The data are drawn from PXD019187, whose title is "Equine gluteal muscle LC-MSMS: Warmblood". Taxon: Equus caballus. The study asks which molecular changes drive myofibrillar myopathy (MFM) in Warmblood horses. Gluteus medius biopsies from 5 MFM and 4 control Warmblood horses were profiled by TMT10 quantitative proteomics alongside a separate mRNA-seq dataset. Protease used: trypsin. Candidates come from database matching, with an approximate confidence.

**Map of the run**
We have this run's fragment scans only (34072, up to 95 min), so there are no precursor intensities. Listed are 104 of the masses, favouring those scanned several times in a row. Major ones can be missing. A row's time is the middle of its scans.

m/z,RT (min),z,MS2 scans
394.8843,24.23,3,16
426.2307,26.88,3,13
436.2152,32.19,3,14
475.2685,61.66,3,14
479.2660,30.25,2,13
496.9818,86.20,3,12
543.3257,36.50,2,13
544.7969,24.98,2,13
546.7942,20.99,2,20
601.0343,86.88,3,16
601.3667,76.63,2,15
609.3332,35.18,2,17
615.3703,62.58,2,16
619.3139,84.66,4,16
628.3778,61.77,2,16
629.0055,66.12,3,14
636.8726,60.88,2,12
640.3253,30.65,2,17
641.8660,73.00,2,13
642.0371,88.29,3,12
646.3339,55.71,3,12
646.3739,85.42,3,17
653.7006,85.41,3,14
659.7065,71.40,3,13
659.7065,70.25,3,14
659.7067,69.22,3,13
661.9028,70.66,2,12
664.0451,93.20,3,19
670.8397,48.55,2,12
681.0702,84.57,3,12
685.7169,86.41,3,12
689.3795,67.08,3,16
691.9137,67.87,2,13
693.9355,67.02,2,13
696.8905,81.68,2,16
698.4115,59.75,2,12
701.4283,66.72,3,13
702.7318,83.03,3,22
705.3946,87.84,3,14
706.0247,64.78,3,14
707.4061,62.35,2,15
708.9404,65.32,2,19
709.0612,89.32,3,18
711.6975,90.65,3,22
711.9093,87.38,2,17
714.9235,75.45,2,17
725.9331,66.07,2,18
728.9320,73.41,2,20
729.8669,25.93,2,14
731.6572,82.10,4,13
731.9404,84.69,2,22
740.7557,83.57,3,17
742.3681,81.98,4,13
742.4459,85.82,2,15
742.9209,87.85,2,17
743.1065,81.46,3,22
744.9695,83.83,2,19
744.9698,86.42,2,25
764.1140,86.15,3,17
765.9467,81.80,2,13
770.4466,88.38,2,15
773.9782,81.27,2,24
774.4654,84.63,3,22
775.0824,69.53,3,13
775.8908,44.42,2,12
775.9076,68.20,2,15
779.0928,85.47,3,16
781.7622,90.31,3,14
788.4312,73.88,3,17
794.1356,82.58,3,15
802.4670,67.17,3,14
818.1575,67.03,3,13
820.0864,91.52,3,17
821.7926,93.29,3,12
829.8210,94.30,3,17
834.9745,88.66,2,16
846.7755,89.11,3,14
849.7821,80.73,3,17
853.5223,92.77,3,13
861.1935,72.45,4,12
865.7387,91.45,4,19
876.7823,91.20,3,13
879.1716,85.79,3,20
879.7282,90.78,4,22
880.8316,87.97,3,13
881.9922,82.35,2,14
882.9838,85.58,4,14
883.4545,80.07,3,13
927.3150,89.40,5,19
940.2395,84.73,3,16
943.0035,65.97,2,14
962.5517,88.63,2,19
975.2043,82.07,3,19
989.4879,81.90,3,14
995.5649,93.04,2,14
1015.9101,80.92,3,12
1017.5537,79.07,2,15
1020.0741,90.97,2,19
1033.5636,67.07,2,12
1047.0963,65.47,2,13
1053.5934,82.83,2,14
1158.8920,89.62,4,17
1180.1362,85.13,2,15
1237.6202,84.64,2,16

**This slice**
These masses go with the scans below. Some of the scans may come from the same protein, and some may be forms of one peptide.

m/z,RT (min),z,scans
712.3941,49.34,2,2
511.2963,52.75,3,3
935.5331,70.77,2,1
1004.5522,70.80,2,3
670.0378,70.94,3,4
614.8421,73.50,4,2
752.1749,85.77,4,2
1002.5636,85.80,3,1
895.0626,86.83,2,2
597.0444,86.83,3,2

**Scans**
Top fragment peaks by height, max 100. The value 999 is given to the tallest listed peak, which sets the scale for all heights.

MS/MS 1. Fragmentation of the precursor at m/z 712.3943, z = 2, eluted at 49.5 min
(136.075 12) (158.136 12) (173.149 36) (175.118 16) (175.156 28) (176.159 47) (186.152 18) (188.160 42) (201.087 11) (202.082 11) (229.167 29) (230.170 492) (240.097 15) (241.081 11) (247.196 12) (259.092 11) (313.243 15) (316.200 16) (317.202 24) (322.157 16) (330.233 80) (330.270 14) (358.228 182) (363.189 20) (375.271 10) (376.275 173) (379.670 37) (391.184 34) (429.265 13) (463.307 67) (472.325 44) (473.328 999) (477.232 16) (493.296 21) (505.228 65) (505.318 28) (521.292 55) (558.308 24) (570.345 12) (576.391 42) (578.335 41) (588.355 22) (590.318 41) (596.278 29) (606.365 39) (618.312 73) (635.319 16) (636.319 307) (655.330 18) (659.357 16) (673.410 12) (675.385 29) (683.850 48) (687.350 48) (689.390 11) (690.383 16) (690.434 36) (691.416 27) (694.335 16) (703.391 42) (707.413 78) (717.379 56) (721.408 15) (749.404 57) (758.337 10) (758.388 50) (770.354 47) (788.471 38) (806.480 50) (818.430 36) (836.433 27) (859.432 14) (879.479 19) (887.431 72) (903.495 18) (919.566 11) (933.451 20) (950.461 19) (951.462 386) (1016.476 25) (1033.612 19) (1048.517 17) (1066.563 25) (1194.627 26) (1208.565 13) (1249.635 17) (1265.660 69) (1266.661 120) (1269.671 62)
Peptide matches:
1. (+229.16)-QYDISDPK(+229.16), 0.99
Source protein: Methanethiol oxidase (SELENBP1, F7CI32)
Fragment ions: 136.075 immonium Y, 230.170 tag ion, 330.233 a1, 358.228 b1, 376.275 y1, 473.328 y2, 493.296 a2, 521.292 b2, 570.345 y3-H2O, 588.355 y3, 618.312 b3-H2O, 636.319 b3, 675.385 y4, 703.391 prec-H2O^2+, 721.408 a4, 749.404 b4, 788.471 y5, 818.430 b5-H2O, 836.433 b5, 903.495 y6, 933.451 b6-H2O, 951.462 b6, 1048.517 b7, 1066.563 y7

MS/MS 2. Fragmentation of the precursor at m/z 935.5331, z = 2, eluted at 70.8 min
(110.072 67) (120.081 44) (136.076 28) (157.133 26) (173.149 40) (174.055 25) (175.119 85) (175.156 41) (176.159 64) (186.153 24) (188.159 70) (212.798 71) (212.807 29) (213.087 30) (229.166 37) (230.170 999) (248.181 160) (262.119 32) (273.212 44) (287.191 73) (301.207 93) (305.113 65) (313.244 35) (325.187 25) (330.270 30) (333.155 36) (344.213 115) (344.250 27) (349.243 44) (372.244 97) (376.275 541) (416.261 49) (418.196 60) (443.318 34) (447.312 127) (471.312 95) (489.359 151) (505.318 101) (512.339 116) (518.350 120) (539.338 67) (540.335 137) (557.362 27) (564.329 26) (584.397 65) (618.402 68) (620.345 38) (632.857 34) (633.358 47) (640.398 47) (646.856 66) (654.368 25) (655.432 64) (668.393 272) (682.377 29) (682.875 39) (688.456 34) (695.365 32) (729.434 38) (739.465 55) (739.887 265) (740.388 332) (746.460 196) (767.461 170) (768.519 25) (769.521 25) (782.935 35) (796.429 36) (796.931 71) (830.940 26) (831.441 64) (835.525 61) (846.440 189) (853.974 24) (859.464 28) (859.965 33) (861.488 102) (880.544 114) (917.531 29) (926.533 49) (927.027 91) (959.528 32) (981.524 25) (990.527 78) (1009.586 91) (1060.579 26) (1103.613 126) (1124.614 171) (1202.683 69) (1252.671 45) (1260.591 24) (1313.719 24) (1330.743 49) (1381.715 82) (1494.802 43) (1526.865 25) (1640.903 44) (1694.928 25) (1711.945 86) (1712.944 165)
Peptide matches:
1. (+229.16)-GGPVQVLEDQELK(+229.16), 0.99
Source protein: Methanethiol oxidase (SELENBP1, F7CI32)
Fragment ions: 230.170 tag ion, 287.191 b1, 325.187 internal PVQ, 344.213 b2, 376.275 y1, 489.359 y2, 512.339 a4, 540.335 b4, 618.402 y3, 640.398 a5, 668.393 b5, 729.434 y4-NH3, 739.465 a6, 746.460 y4, 767.461 b6, 861.488 y5, 880.544 b7, 926.533 prec-H2O^2+, 927.027 prec-NH3^2+, 990.527 y6, 1009.586 b8, 1103.613 y7, 1124.614 b9, 1202.683 y8, 1252.671 b10, 1313.719 y9-NH3, 1330.743 y9, 1381.715 b11, 1494.802 b12, 1526.865 y11

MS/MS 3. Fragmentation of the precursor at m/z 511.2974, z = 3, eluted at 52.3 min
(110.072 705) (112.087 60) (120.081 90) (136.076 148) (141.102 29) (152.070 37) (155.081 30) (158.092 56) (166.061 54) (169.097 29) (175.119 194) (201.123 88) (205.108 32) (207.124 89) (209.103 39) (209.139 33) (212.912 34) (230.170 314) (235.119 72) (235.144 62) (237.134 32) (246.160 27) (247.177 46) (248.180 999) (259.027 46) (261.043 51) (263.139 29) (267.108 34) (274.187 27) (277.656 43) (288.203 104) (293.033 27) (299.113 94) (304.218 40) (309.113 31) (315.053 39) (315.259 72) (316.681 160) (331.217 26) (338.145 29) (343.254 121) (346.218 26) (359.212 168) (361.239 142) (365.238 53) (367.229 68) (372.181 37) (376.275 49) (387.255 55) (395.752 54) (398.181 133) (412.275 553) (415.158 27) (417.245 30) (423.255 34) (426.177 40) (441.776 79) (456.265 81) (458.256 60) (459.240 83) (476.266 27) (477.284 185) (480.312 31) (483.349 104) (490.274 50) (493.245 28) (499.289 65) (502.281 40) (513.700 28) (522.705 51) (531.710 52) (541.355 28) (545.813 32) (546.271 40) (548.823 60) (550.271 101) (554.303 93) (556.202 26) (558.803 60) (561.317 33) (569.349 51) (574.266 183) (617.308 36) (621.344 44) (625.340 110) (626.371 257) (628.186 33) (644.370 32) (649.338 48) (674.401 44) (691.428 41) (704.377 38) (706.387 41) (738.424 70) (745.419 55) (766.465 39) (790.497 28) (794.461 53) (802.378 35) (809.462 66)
Peptide matches:
1. (+229.16)-EPLGPALAHEIR, 0.99
Source protein: Methanethiol oxidase (SELENBP1, F7CI32)
Fragment ions: 110.072 immonium H, 112.087 immonium R-NH3, 158.092 y1-NH3, 175.119 y1, 230.170 tag ion, 277.656 y4^2+, 288.203 y2, 331.217 a1, 338.145 internal AHE, 359.212 b1, 417.245 y3, 456.265 b2, 490.274 internal PALAH, 541.355 a3, 554.303 y4, 569.349 b3, 625.340 y5, 626.371 b4, 738.424 y6, 766.465 a6, 794.461 b6, 809.462 y7

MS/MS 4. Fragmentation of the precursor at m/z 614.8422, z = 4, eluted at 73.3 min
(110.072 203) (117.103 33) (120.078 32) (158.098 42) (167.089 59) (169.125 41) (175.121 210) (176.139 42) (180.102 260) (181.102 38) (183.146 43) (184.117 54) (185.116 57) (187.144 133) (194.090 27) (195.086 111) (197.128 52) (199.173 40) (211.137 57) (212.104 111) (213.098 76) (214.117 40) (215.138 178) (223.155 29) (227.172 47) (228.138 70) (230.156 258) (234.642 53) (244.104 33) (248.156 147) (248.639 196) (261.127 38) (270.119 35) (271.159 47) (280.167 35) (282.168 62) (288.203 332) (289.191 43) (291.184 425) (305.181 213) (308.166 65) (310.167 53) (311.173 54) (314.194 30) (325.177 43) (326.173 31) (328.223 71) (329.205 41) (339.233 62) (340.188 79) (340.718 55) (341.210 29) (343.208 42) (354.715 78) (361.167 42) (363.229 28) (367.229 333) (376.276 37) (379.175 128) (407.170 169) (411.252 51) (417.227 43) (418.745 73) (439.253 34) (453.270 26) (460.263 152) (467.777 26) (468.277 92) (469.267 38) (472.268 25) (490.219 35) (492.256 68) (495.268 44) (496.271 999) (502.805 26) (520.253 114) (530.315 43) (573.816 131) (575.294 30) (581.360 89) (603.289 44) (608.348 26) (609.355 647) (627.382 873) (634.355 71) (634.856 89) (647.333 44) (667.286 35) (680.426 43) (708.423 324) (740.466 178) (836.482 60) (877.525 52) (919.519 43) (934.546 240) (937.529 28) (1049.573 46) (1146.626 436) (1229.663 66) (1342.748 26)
Peptide matches:
1. (+229.16)-HEIVQTLLM(+15.99)PDGHIPLEIR, 0.99
Source protein: Methanethiol oxidase (SELENBP1, F7CI32)
Fragment ions: 110.072 immonium H, 175.121 y1, 184.117 b1^2+, 187.144 internal TL-CO, 195.086 internal GH, 197.128 internal TL-H2O, 215.138 internal TL, 248.639 b2^2+, 261.127 internal LM(+15.99), 288.203 y2, 305.181 b3^2+, 314.194 y5^2+, 328.223 internal TLL, 339.233 a1, 340.188 internal PLE, 354.715 b4^2+, 367.229 b1, 407.170 internal PDGH, 418.745 b5^2+, 453.270 internal IPLE, 460.263 b6-H2O^2+, 467.777 y8^2+, 468.277 a2, 469.267 b6^2+, 496.271 b2, 520.253 internal PDGHI, 573.816 y10^2+, 581.360 a3, 609.355 b3, 627.382 y5, 647.333 y11^2+, 680.426 a4, 708.423 b4, 740.466 y6, 836.482 b5, 877.525 y7, 919.519 b6-H2O, 934.546 y8, 937.529 b6, 1049.573 y9, 1146.626 y10, 1229.663 y11-CH4SO, 1342.748 y12-CH4SO

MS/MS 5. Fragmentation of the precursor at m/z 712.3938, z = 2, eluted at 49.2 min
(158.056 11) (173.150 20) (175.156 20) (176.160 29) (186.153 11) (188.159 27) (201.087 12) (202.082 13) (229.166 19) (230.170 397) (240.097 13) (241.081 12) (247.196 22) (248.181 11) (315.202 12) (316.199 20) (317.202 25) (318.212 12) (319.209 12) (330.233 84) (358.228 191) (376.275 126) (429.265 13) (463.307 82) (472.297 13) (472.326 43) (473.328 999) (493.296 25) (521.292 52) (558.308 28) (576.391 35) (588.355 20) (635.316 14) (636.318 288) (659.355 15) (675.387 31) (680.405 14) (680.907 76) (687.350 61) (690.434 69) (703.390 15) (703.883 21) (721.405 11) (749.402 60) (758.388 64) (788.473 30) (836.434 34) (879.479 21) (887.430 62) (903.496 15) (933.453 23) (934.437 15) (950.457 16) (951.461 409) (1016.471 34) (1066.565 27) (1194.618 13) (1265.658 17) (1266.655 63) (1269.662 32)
Same precursor as scan 1 and at about the same time. Shared peaks include that scan's b6, y1, y2, y3, y4, y5, y6 and y7.
Peptide matches:
1. (+229.16)-QYDISDPK(+229.16), 0.99
Source protein: Methanethiol oxidase (SELENBP1, F7CI32)
Fragment ions: 230.170 tag ion, 330.233 a1, 358.228 b1, 376.275 y1, 473.328 y2, 493.296 a2, 521.292 b2, 588.355 y3, 636.318 b3, 675.387 y4, 703.390 prec-H2O^2+, 703.883 prec-NH3^2+, 721.405 a4, 749.402 b4, 788.473 y5, 836.434 b5, 903.496 y6, 933.453 b6-H2O, 934.437 b6-NH3, 951.461 b6, 1066.565 y7
Likely also present: (+229.16)-QAEEAEEQSNVNLSK(+229.16)/3 at m/z 712.04, with 429.265 b2, 463.307 y2, 558.308 b3, 576.391 y3, 687.350 b4, 690.434 y4, 758.388 b5, 887.430 b6, 1016.471 b7

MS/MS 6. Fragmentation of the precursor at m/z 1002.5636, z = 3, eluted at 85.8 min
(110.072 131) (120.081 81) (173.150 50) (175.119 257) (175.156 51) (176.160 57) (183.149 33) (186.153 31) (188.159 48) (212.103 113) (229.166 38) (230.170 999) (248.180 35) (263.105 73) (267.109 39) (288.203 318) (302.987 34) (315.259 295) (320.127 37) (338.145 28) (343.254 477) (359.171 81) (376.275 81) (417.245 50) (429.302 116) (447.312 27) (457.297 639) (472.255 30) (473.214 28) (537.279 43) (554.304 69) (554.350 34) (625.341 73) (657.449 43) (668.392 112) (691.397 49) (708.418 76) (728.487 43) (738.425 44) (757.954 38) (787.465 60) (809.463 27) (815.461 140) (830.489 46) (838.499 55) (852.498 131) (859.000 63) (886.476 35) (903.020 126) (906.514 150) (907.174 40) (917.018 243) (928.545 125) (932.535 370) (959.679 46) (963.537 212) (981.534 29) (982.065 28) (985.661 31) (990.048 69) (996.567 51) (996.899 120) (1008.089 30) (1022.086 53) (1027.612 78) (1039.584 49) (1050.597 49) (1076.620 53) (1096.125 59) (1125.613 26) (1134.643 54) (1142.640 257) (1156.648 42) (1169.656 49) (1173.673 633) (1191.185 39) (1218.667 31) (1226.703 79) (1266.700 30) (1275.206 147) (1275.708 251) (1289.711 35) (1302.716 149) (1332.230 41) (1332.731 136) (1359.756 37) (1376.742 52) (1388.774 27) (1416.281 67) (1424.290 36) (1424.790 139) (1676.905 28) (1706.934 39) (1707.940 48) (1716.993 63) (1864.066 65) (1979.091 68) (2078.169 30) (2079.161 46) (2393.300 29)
Relative to scan 3, the neutral mass is about 1473.80 Da heavier. Shared peaks include that scan's y1, y2, y3, y4, y5, y6 and y7.
Peptide matches:
1. (+229.16)-LNPNFLVDFGK(+229.16)EPLGPALAHEIR, 0.99
Source protein: Methanethiol oxidase (SELENBP1, F7CI32)
Fragment ions: 110.072 immonium H, 120.081 immonium F, 175.119 y1, 212.103 internal NP, 230.170 tag ion, 267.109 internal HE, 288.203 y2, 315.259 a1, 338.145 internal AHE, 343.254 b1, 359.171 internal PNF, 417.245 y3, 429.302 a2, 457.297 b2, 472.255 internal PNFL, 473.214 internal NPNF, 537.279 y4-NH3, 554.304 y4, 554.350 b3, 625.341 y5, 668.392 b4, 691.397 internal FGK(+229.16)E, 738.425 y6, 787.465 a5, 809.463 y7, 815.461 b5, 830.489 y13^2+, 852.498 b11^2+, 859.000 y14^2+, 906.514 y8, 917.018 b12^2+, 928.545 b6, 932.535 y15^2+, 963.537 y9, 981.534 y16-NH3^2+, 990.048 y16^2+, 996.567 prec-H2O^3+, 996.899 prec-NH3^3+, 1022.086 b14^2+, 1027.612 b7, 1039.584 y17^2+, 1050.597 b15^2+, 1076.620 y10, 1096.125 y18^2+, 1125.613 b8-NH3, 1134.643 b17^2+, 1142.640 b8, 1156.648 y11-NH3, 1169.656 y19^2+, 1173.673 y11, 1191.185 b18^2+, 1226.703 b19^2+, 1266.700 y21-NH3^2+, 1275.206 y21^2+, 1275.708 y21^2+ 13C, 1289.711 b9, 1302.716 y12, 1332.230 y22^2+, 1359.756 b21^2+, 1716.993 y14, 1864.066 y15, 1979.091 y16, 2078.169 y17, 2079.161 y17 13C

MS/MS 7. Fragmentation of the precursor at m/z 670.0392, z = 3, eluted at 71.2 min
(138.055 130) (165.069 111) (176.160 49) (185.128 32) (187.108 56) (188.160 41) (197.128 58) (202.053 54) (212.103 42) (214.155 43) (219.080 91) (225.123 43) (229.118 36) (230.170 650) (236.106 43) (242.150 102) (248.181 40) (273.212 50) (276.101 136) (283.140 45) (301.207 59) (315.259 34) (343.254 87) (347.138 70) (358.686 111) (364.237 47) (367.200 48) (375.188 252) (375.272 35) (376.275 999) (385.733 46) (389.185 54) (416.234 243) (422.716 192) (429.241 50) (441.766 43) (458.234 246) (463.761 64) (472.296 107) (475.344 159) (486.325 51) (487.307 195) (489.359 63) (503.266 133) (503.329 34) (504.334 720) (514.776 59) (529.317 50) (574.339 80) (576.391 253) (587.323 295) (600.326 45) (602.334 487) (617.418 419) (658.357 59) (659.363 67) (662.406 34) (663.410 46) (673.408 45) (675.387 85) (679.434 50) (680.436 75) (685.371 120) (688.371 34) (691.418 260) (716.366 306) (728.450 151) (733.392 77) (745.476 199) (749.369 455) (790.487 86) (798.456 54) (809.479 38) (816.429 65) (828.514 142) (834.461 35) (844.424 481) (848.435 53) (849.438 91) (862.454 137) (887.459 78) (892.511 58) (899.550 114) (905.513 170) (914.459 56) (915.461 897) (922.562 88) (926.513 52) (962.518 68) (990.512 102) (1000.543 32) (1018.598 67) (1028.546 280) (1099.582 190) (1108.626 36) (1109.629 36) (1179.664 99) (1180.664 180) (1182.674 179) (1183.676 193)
Peptide matches:
1. (+229.16)-EGSVM(+15.99)LQIDVDTVK(+229.16), 0.99
Source protein: Methanethiol oxidase (SELENBP1, F7CI32)
Fragment ions: 230.170 tag ion, 376.275 y1, 389.185 internal M(+15.99)LQ, 416.234 b2, 475.344 y2, 503.266 b3, 574.339 a4, 576.391 y3, 602.334 b4, 673.408 y4-H2O, 685.371 b5-CH4SO, 691.418 y4, 749.369 b5, 790.487 y5, 798.456 b6-CH4SO, 834.461 a6, 862.454 b6, 905.513 y6, 926.513 b7-CH4SO, 962.518 a7, 990.512 b7, 1018.598 y7

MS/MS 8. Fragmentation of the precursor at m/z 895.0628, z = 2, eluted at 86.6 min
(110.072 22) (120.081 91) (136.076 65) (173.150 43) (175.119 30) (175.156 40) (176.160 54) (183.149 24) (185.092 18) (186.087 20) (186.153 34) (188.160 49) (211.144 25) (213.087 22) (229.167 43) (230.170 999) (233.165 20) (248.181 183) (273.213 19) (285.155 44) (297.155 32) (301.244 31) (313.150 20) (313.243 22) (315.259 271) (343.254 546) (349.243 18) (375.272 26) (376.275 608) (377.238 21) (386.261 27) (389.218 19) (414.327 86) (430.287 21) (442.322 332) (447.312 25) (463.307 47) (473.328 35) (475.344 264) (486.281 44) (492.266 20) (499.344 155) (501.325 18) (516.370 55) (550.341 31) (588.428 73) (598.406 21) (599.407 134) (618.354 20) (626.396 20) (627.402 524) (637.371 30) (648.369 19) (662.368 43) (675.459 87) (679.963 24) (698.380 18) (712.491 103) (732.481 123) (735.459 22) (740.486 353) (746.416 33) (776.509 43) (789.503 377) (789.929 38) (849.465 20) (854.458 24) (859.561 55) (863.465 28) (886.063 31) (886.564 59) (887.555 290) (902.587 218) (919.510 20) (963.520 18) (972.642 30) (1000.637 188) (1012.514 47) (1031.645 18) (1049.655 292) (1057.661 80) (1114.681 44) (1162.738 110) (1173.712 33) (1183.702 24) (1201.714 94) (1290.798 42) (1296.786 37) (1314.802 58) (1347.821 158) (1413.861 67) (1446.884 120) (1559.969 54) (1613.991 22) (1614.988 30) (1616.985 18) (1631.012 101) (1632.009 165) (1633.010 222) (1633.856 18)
Peptide matches:
1. (+229.16)-LVGQIFLGGSIVK(+229.16), 0.99
Source protein: Methanethiol oxidase (SELENBP1, F7CI32)
Fragment ions: 120.081 immonium F, 186.087 internal GQ, 230.170 tag ion, 285.155 internal VGQ, 315.259 a1, 343.254 b1, 376.275 y1, 389.218 internal QIF, 414.327 a2, 442.322 b2, 475.344 y2, 499.344 b3, 588.428 y3, 599.407 a4, 627.402 b4, 675.459 y4, 712.491 a5, 732.481 y5, 740.486 b5, 789.503 y6, 859.561 a6, 886.063 prec-H2O^2+, 886.564 prec-NH3^2+, 887.555 b6, 902.587 y7, 972.642 a7, 1000.637 b7, 1031.645 y8-H2O, 1049.655 y8, 1057.661 b8, 1114.681 b9, 1162.738 y9, 1173.712 a10, 1183.702 b10-H2O, 1201.714 b10, 1290.798 y10, 1296.786 b11-H2O, 1314.802 b11, 1347.821 y11, 1413.861 b12, 1446.884 y12

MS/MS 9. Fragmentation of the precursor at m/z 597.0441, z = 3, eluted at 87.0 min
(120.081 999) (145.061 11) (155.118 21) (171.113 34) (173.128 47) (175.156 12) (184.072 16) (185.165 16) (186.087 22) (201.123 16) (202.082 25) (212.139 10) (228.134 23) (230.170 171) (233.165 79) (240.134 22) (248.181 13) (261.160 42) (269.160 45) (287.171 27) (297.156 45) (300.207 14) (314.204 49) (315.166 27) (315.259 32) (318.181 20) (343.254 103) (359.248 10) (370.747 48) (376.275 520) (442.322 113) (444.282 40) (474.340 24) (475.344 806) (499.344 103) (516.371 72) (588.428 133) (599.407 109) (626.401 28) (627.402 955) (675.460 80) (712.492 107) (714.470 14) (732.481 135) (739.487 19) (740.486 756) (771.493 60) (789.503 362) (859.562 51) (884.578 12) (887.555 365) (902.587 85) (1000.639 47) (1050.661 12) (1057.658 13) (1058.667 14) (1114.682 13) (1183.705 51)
Same neutral mass as scan 8, at another charge and at about the same time. Recurring here: that scan's b9, y1, y2, y3, y4, y5, y6 and y7.
Peptide matches:
1. (+229.16)-LVGQIFLGGSIVK(+229.16), 0.99
Source protein: Methanethiol oxidase (SELENBP1, F7CI32)
Fragment ions: 120.081 immonium F, 145.061 internal GS, 171.113 internal LG, 173.128 internal SI-CO, 184.072 internal GGS-H2O, 186.087 internal GQ, 201.123 internal SI, 202.082 internal GGS, 228.134 internal LGG, 230.170 tag ion, 233.165 internal IF-CO, 261.160 internal IF, 315.166 internal LGGS, 315.259 a1, 318.181 internal FLG, 343.254 b1, 359.248 y1-NH3, 376.275 y1, 442.322 b2, 475.344 y2, 499.344 b3, 588.428 y3, 599.407 a4, 627.402 b4, 675.460 y4, 712.492 a5, 714.470 y5-H2O, 732.481 y5, 740.486 b5, 771.493 y6-H2O, 789.503 y6, 859.562 a6, 884.578 y7-H2O, 887.555 b6, 902.587 y7, 1000.639 b7, 1057.658 b8, 1058.667 b8 13C, 1114.682 b9, 1183.705 b10-H2O

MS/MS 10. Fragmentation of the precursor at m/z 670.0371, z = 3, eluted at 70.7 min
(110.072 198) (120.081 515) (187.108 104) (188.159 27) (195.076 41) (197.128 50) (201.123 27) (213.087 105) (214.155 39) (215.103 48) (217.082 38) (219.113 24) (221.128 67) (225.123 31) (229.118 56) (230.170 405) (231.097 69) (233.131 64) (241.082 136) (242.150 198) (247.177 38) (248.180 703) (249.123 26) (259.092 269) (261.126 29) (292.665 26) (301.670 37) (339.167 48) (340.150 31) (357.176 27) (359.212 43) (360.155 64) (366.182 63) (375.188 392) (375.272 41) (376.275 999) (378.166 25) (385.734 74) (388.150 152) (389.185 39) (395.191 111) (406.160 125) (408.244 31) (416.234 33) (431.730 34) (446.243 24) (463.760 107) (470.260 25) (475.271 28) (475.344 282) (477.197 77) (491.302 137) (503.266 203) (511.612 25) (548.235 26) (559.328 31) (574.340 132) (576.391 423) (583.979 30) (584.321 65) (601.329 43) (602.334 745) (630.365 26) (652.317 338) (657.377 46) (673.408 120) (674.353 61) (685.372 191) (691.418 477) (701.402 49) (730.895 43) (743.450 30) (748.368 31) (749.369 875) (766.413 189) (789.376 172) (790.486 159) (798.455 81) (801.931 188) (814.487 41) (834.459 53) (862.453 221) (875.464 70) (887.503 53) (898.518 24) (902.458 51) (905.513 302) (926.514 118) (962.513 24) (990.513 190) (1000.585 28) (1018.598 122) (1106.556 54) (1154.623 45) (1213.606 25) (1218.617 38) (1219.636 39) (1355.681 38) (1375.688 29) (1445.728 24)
Same precursor as scan 7 and at about the same time. Recurring here: that scan's b7, y1, y2, y3, y4, y5, y6 and y7.
Peptide matches:
1. (+229.16)-EGSVM(+15.99)LQIDVDTVK(+229.16), 0.99
Source protein: Methanethiol oxidase (SELENBP1, F7CI32)
Fragment ions: 187.108 internal SV, 201.123 internal TV, 214.155 internal LQ-CO, 215.103 internal DV, 217.082 internal DT, 229.118 internal ID, 230.170 tag ion, 233.131 internal M(+15.99)L-CO, 242.150 internal LQ, 261.126 internal M(+15.99)L, 357.176 internal QID, 359.212 b1, 376.275 y1, 389.185 internal M(+15.99)LQ, 416.234 b2, 470.260 internal LQID, 475.271 a3, 475.344 y2, 503.266 b3, 574.340 a4, 576.391 y3, 584.321 b4-H2O, 602.334 b4, 673.408 y4-H2O, 685.372 b5-CH4SO, 691.418 y4, 749.369 b5, 790.486 y5, 798.455 b6-CH4SO, 834.459 a6, 862.453 b6, 887.503 y6-H2O, 905.513 y6, 926.514 b7-CH4SO, 962.513 a7, 990.513 b7, 1000.585 y7-H2O, 1018.598 y7, 1154.623 b9-CH4SO, 1218.617 b9

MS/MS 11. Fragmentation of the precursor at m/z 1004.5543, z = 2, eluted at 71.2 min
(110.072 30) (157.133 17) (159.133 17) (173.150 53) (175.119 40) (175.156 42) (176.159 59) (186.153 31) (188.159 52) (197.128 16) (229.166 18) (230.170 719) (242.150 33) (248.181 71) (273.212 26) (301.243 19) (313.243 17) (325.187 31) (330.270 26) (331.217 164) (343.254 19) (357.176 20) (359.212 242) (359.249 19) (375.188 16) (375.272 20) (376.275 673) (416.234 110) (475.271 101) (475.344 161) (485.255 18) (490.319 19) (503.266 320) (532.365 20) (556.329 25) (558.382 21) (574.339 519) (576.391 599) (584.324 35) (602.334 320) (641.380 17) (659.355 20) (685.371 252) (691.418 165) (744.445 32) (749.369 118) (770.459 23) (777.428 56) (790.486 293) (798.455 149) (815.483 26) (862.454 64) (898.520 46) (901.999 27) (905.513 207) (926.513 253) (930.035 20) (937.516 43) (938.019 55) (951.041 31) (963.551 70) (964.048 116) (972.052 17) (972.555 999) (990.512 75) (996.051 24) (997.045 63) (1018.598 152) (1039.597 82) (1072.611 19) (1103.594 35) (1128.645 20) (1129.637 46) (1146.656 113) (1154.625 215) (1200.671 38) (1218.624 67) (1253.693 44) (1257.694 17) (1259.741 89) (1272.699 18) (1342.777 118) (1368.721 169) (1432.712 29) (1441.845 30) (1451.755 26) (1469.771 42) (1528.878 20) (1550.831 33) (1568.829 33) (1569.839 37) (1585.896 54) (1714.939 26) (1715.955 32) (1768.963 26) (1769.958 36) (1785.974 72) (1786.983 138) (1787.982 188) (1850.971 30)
Same neutral mass as scan 7, in a different charge state and at about the same time. Shared peaks include scan 7's b7, y1, y2, y3, y4, y5, y6 and y7.
Peptide matches:
1. (+229.16)-EGSVM(+15.99)LQIDVDTVK(+229.16), 0.99
Source protein: Methanethiol oxidase (SELENBP1, F7CI32)
Fragment ions: 230.170 tag ion, 242.150 internal LQ, 331.217 a1, 357.176 internal QID, 359.212 b1, 359.249 y1-NH3, 376.275 y1, 416.234 b2, 475.271 a3, 475.344 y2, 485.255 b3-H2O, 503.266 b3, 558.382 y3-H2O, 574.339 a4, 576.391 y3, 584.324 b4-H2O, 602.334 b4, 685.371 b5-CH4SO, 691.418 y4, 749.369 b5, 790.486 y5, 798.455 b6-CH4SO, 862.454 b6, 905.513 y6, 926.513 b7-CH4SO, 972.555 prec-CH4SO^2+, 990.512 b7, 996.051 prec-NH3^2+, 1018.598 y7, 1039.597 b8-CH4SO, 1103.594 b8, 1128.645 y8-H2O, 1129.637 y8-NH3, 1146.656 y8, 1154.625 b9-CH4SO, 1218.624 b9, 1253.693 b10-CH4SO, 1259.741 y9, 1342.777 y10-CH4SO, 1368.721 b11-CH4SO, 1432.712 b11, 1441.845 y11-CH4SO, 1469.771 b12-CH4SO, 1528.878 y12-CH4SO, 1568.829 b13-CH4SO, 1569.839 b13-CH4SO 13C, 1585.896 y13-CH4SO

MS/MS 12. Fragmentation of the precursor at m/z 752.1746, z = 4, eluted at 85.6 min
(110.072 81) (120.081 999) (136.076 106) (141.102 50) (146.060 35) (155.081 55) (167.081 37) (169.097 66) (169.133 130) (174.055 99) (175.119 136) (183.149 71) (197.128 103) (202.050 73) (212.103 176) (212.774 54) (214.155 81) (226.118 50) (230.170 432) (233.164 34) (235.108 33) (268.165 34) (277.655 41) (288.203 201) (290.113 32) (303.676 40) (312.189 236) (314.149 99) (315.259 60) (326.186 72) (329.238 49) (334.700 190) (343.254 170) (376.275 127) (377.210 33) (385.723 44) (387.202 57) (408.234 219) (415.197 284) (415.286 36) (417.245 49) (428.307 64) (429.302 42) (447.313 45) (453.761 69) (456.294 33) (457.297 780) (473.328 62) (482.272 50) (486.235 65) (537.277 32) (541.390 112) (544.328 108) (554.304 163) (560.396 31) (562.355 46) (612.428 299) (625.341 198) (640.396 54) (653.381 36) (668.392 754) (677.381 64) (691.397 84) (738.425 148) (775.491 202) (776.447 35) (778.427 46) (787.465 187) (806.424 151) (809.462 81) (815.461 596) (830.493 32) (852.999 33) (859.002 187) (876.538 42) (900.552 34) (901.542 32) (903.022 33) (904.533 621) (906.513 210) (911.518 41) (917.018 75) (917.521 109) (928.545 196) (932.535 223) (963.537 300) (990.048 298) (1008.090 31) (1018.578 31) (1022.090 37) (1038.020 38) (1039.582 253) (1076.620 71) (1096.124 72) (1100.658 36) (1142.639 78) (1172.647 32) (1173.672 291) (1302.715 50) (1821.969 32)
Same neutral mass as scan 6, at another charge and at about the same time. Recurring here: that scan's y11, y12, y13^2+, y14^2+, y15^2+, y16^2+, y17^2+ and y18^2+.
Peptide matches:
1. (+229.16)-LNPNFLVDFGK(+229.16)EPLGPALAHEIR, 0.99
Source protein: Methanethiol oxidase (SELENBP1, F7CI32)
Fragment ions: 110.072 immonium H, 120.081 immonium F, 141.102 internal PA-CO, 155.081 internal GP, 169.097 internal PA, 175.119 y1, 212.103 internal NP, 226.118 internal GPA, 230.170 tag ion, 268.165 internal PLG, 277.655 y4^2+, 288.203 y2, 315.259 a1, 343.254 b1, 415.286 internal GK(+229.16), 417.245 y3, 429.302 a2, 453.761 y8^2+, 457.297 b2, 482.272 y9^2+, 537.277 y4-NH3, 544.328 internal GK(+229.16)E, 554.304 y4, 562.355 internal FGK(+229.16), 625.341 y5, 640.396 a4, 668.392 b4, 677.381 internal DFGK(+229.16), 691.397 internal FGK(+229.16)E, 738.425 y6, 787.465 a5, 809.462 y7, 815.461 b5, 830.493 y13^2+, 859.002 y14^2+, 900.552 a6, 906.513 y8, 911.518 b6-NH3, 917.018 b12^2+, 917.521 b12^2+ 13C, 928.545 b6, 932.535 y15^2+, 963.537 y9, 990.048 y16^2+, 1022.090 b14^2+, 1039.582 y17^2+, 1076.620 y10, 1096.124 y18^2+, 1142.639 b8, 1173.672 y11, 1302.715 y12

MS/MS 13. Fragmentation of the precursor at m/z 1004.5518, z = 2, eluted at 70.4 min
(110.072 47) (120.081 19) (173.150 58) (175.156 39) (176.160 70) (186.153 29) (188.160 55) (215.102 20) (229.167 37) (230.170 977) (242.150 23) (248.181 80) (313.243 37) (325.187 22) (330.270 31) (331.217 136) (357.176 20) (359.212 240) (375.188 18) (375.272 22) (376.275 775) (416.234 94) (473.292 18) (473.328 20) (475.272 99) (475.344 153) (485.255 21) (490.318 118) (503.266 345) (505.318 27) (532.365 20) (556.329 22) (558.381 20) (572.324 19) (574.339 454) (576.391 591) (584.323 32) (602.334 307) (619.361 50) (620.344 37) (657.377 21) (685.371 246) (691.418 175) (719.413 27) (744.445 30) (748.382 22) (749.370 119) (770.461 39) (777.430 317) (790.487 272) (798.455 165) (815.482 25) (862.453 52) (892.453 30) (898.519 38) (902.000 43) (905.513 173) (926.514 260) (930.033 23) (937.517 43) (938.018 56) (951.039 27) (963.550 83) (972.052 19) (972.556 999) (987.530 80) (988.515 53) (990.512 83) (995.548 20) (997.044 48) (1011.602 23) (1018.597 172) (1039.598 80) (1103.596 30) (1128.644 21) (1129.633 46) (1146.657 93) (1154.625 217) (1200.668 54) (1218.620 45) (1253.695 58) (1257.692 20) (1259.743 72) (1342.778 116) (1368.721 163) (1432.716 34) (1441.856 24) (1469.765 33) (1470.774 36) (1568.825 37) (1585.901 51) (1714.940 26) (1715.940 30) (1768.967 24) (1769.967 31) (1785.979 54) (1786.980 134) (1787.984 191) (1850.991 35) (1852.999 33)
Same neutral mass as scan 10, in a different charge state and at about the same time. The peaks in common include scan 10's b9, y1, y2, y3, y4, y5, y6 and y7.
Peptide matches:
1. (+229.16)-EGSVM(+15.99)LQIDVDTVK(+229.16), 0.99
Source protein: Methanethiol oxidase (SELENBP1, F7CI32)
Fragment ions: 230.170 tag ion, 331.217 a1, 357.176 internal QID, 359.212 b1, 376.275 y1, 416.234 b2, 475.272 a3, 475.344 y2, 485.255 b3-H2O, 503.266 b3, 558.381 y3-H2O, 574.339 a4, 576.391 y3, 584.323 b4-H2O, 602.334 b4, 685.371 b5-CH4SO, 691.418 y4, 749.370 b5, 790.487 y5, 798.455 b6-CH4SO, 862.453 b6, 905.513 y6, 926.514 b7-CH4SO, 972.556 prec-CH4SO^2+, 990.512 b7, 995.548 prec-H2O^2+, 1018.597 y7, 1039.598 b8-CH4SO, 1103.596 b8, 1128.644 y8-H2O, 1129.633 y8-NH3, 1146.657 y8, 1154.625 b9-CH4SO, 1218.620 b9, 1253.695 b10-CH4SO, 1259.743 y9, 1342.778 y10-CH4SO, 1368.721 b11-CH4SO, 1432.716 b11, 1469.765 b12-CH4SO, 1470.774 b12-CH4SO 13C, 1568.825 b13-CH4SO, 1585.901 y13-CH4SO

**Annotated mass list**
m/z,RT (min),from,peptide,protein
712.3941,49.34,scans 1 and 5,(+229.16)-QYDISDPK(+229.16),SELENBP1
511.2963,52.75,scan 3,(+229.16)-EPLGPALAHEIR,SELENBP1
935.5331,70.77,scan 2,(+229.16)-GGPVQVLEDQELK(+229.16),SELENBP1
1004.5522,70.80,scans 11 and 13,(+229.16)-EGSVM(+15.99)LQIDVDTVK(+229.16),SELENBP1
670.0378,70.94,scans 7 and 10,(+229.16)-EGSVM(+15.99)LQIDVDTVK(+229.16),SELENBP1
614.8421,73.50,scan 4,(+229.16)-HEIVQTLLM(+15.99)PDGHIPLEIR,SELENBP1
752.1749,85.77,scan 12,(+229.16)-LNPNFLVDFGK(+229.16)EPLGPALAHEIR,SELENBP1
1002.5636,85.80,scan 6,(+229.16)-LNPNFLVDFGK(+229.16)EPLGPALAHEIR,SELENBP1
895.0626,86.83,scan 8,(+229.16)-LVGQIFLGGSIVK(+229.16),SELENBP1
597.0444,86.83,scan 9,(+229.16)-LVGQIFLGGSIVK(+229.16),SELENBP1

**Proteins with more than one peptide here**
- Scans 1, 2, 3, 4, 5, 6, 7, 8, 9, 10, 11, 12 and 13: 7 peptides of Methanethiol oxidase (SELENBP1, F7CI32). These scans cover residues 351-369, 449-456, 460-485, 535-548 and 553-575 of its 632 residues.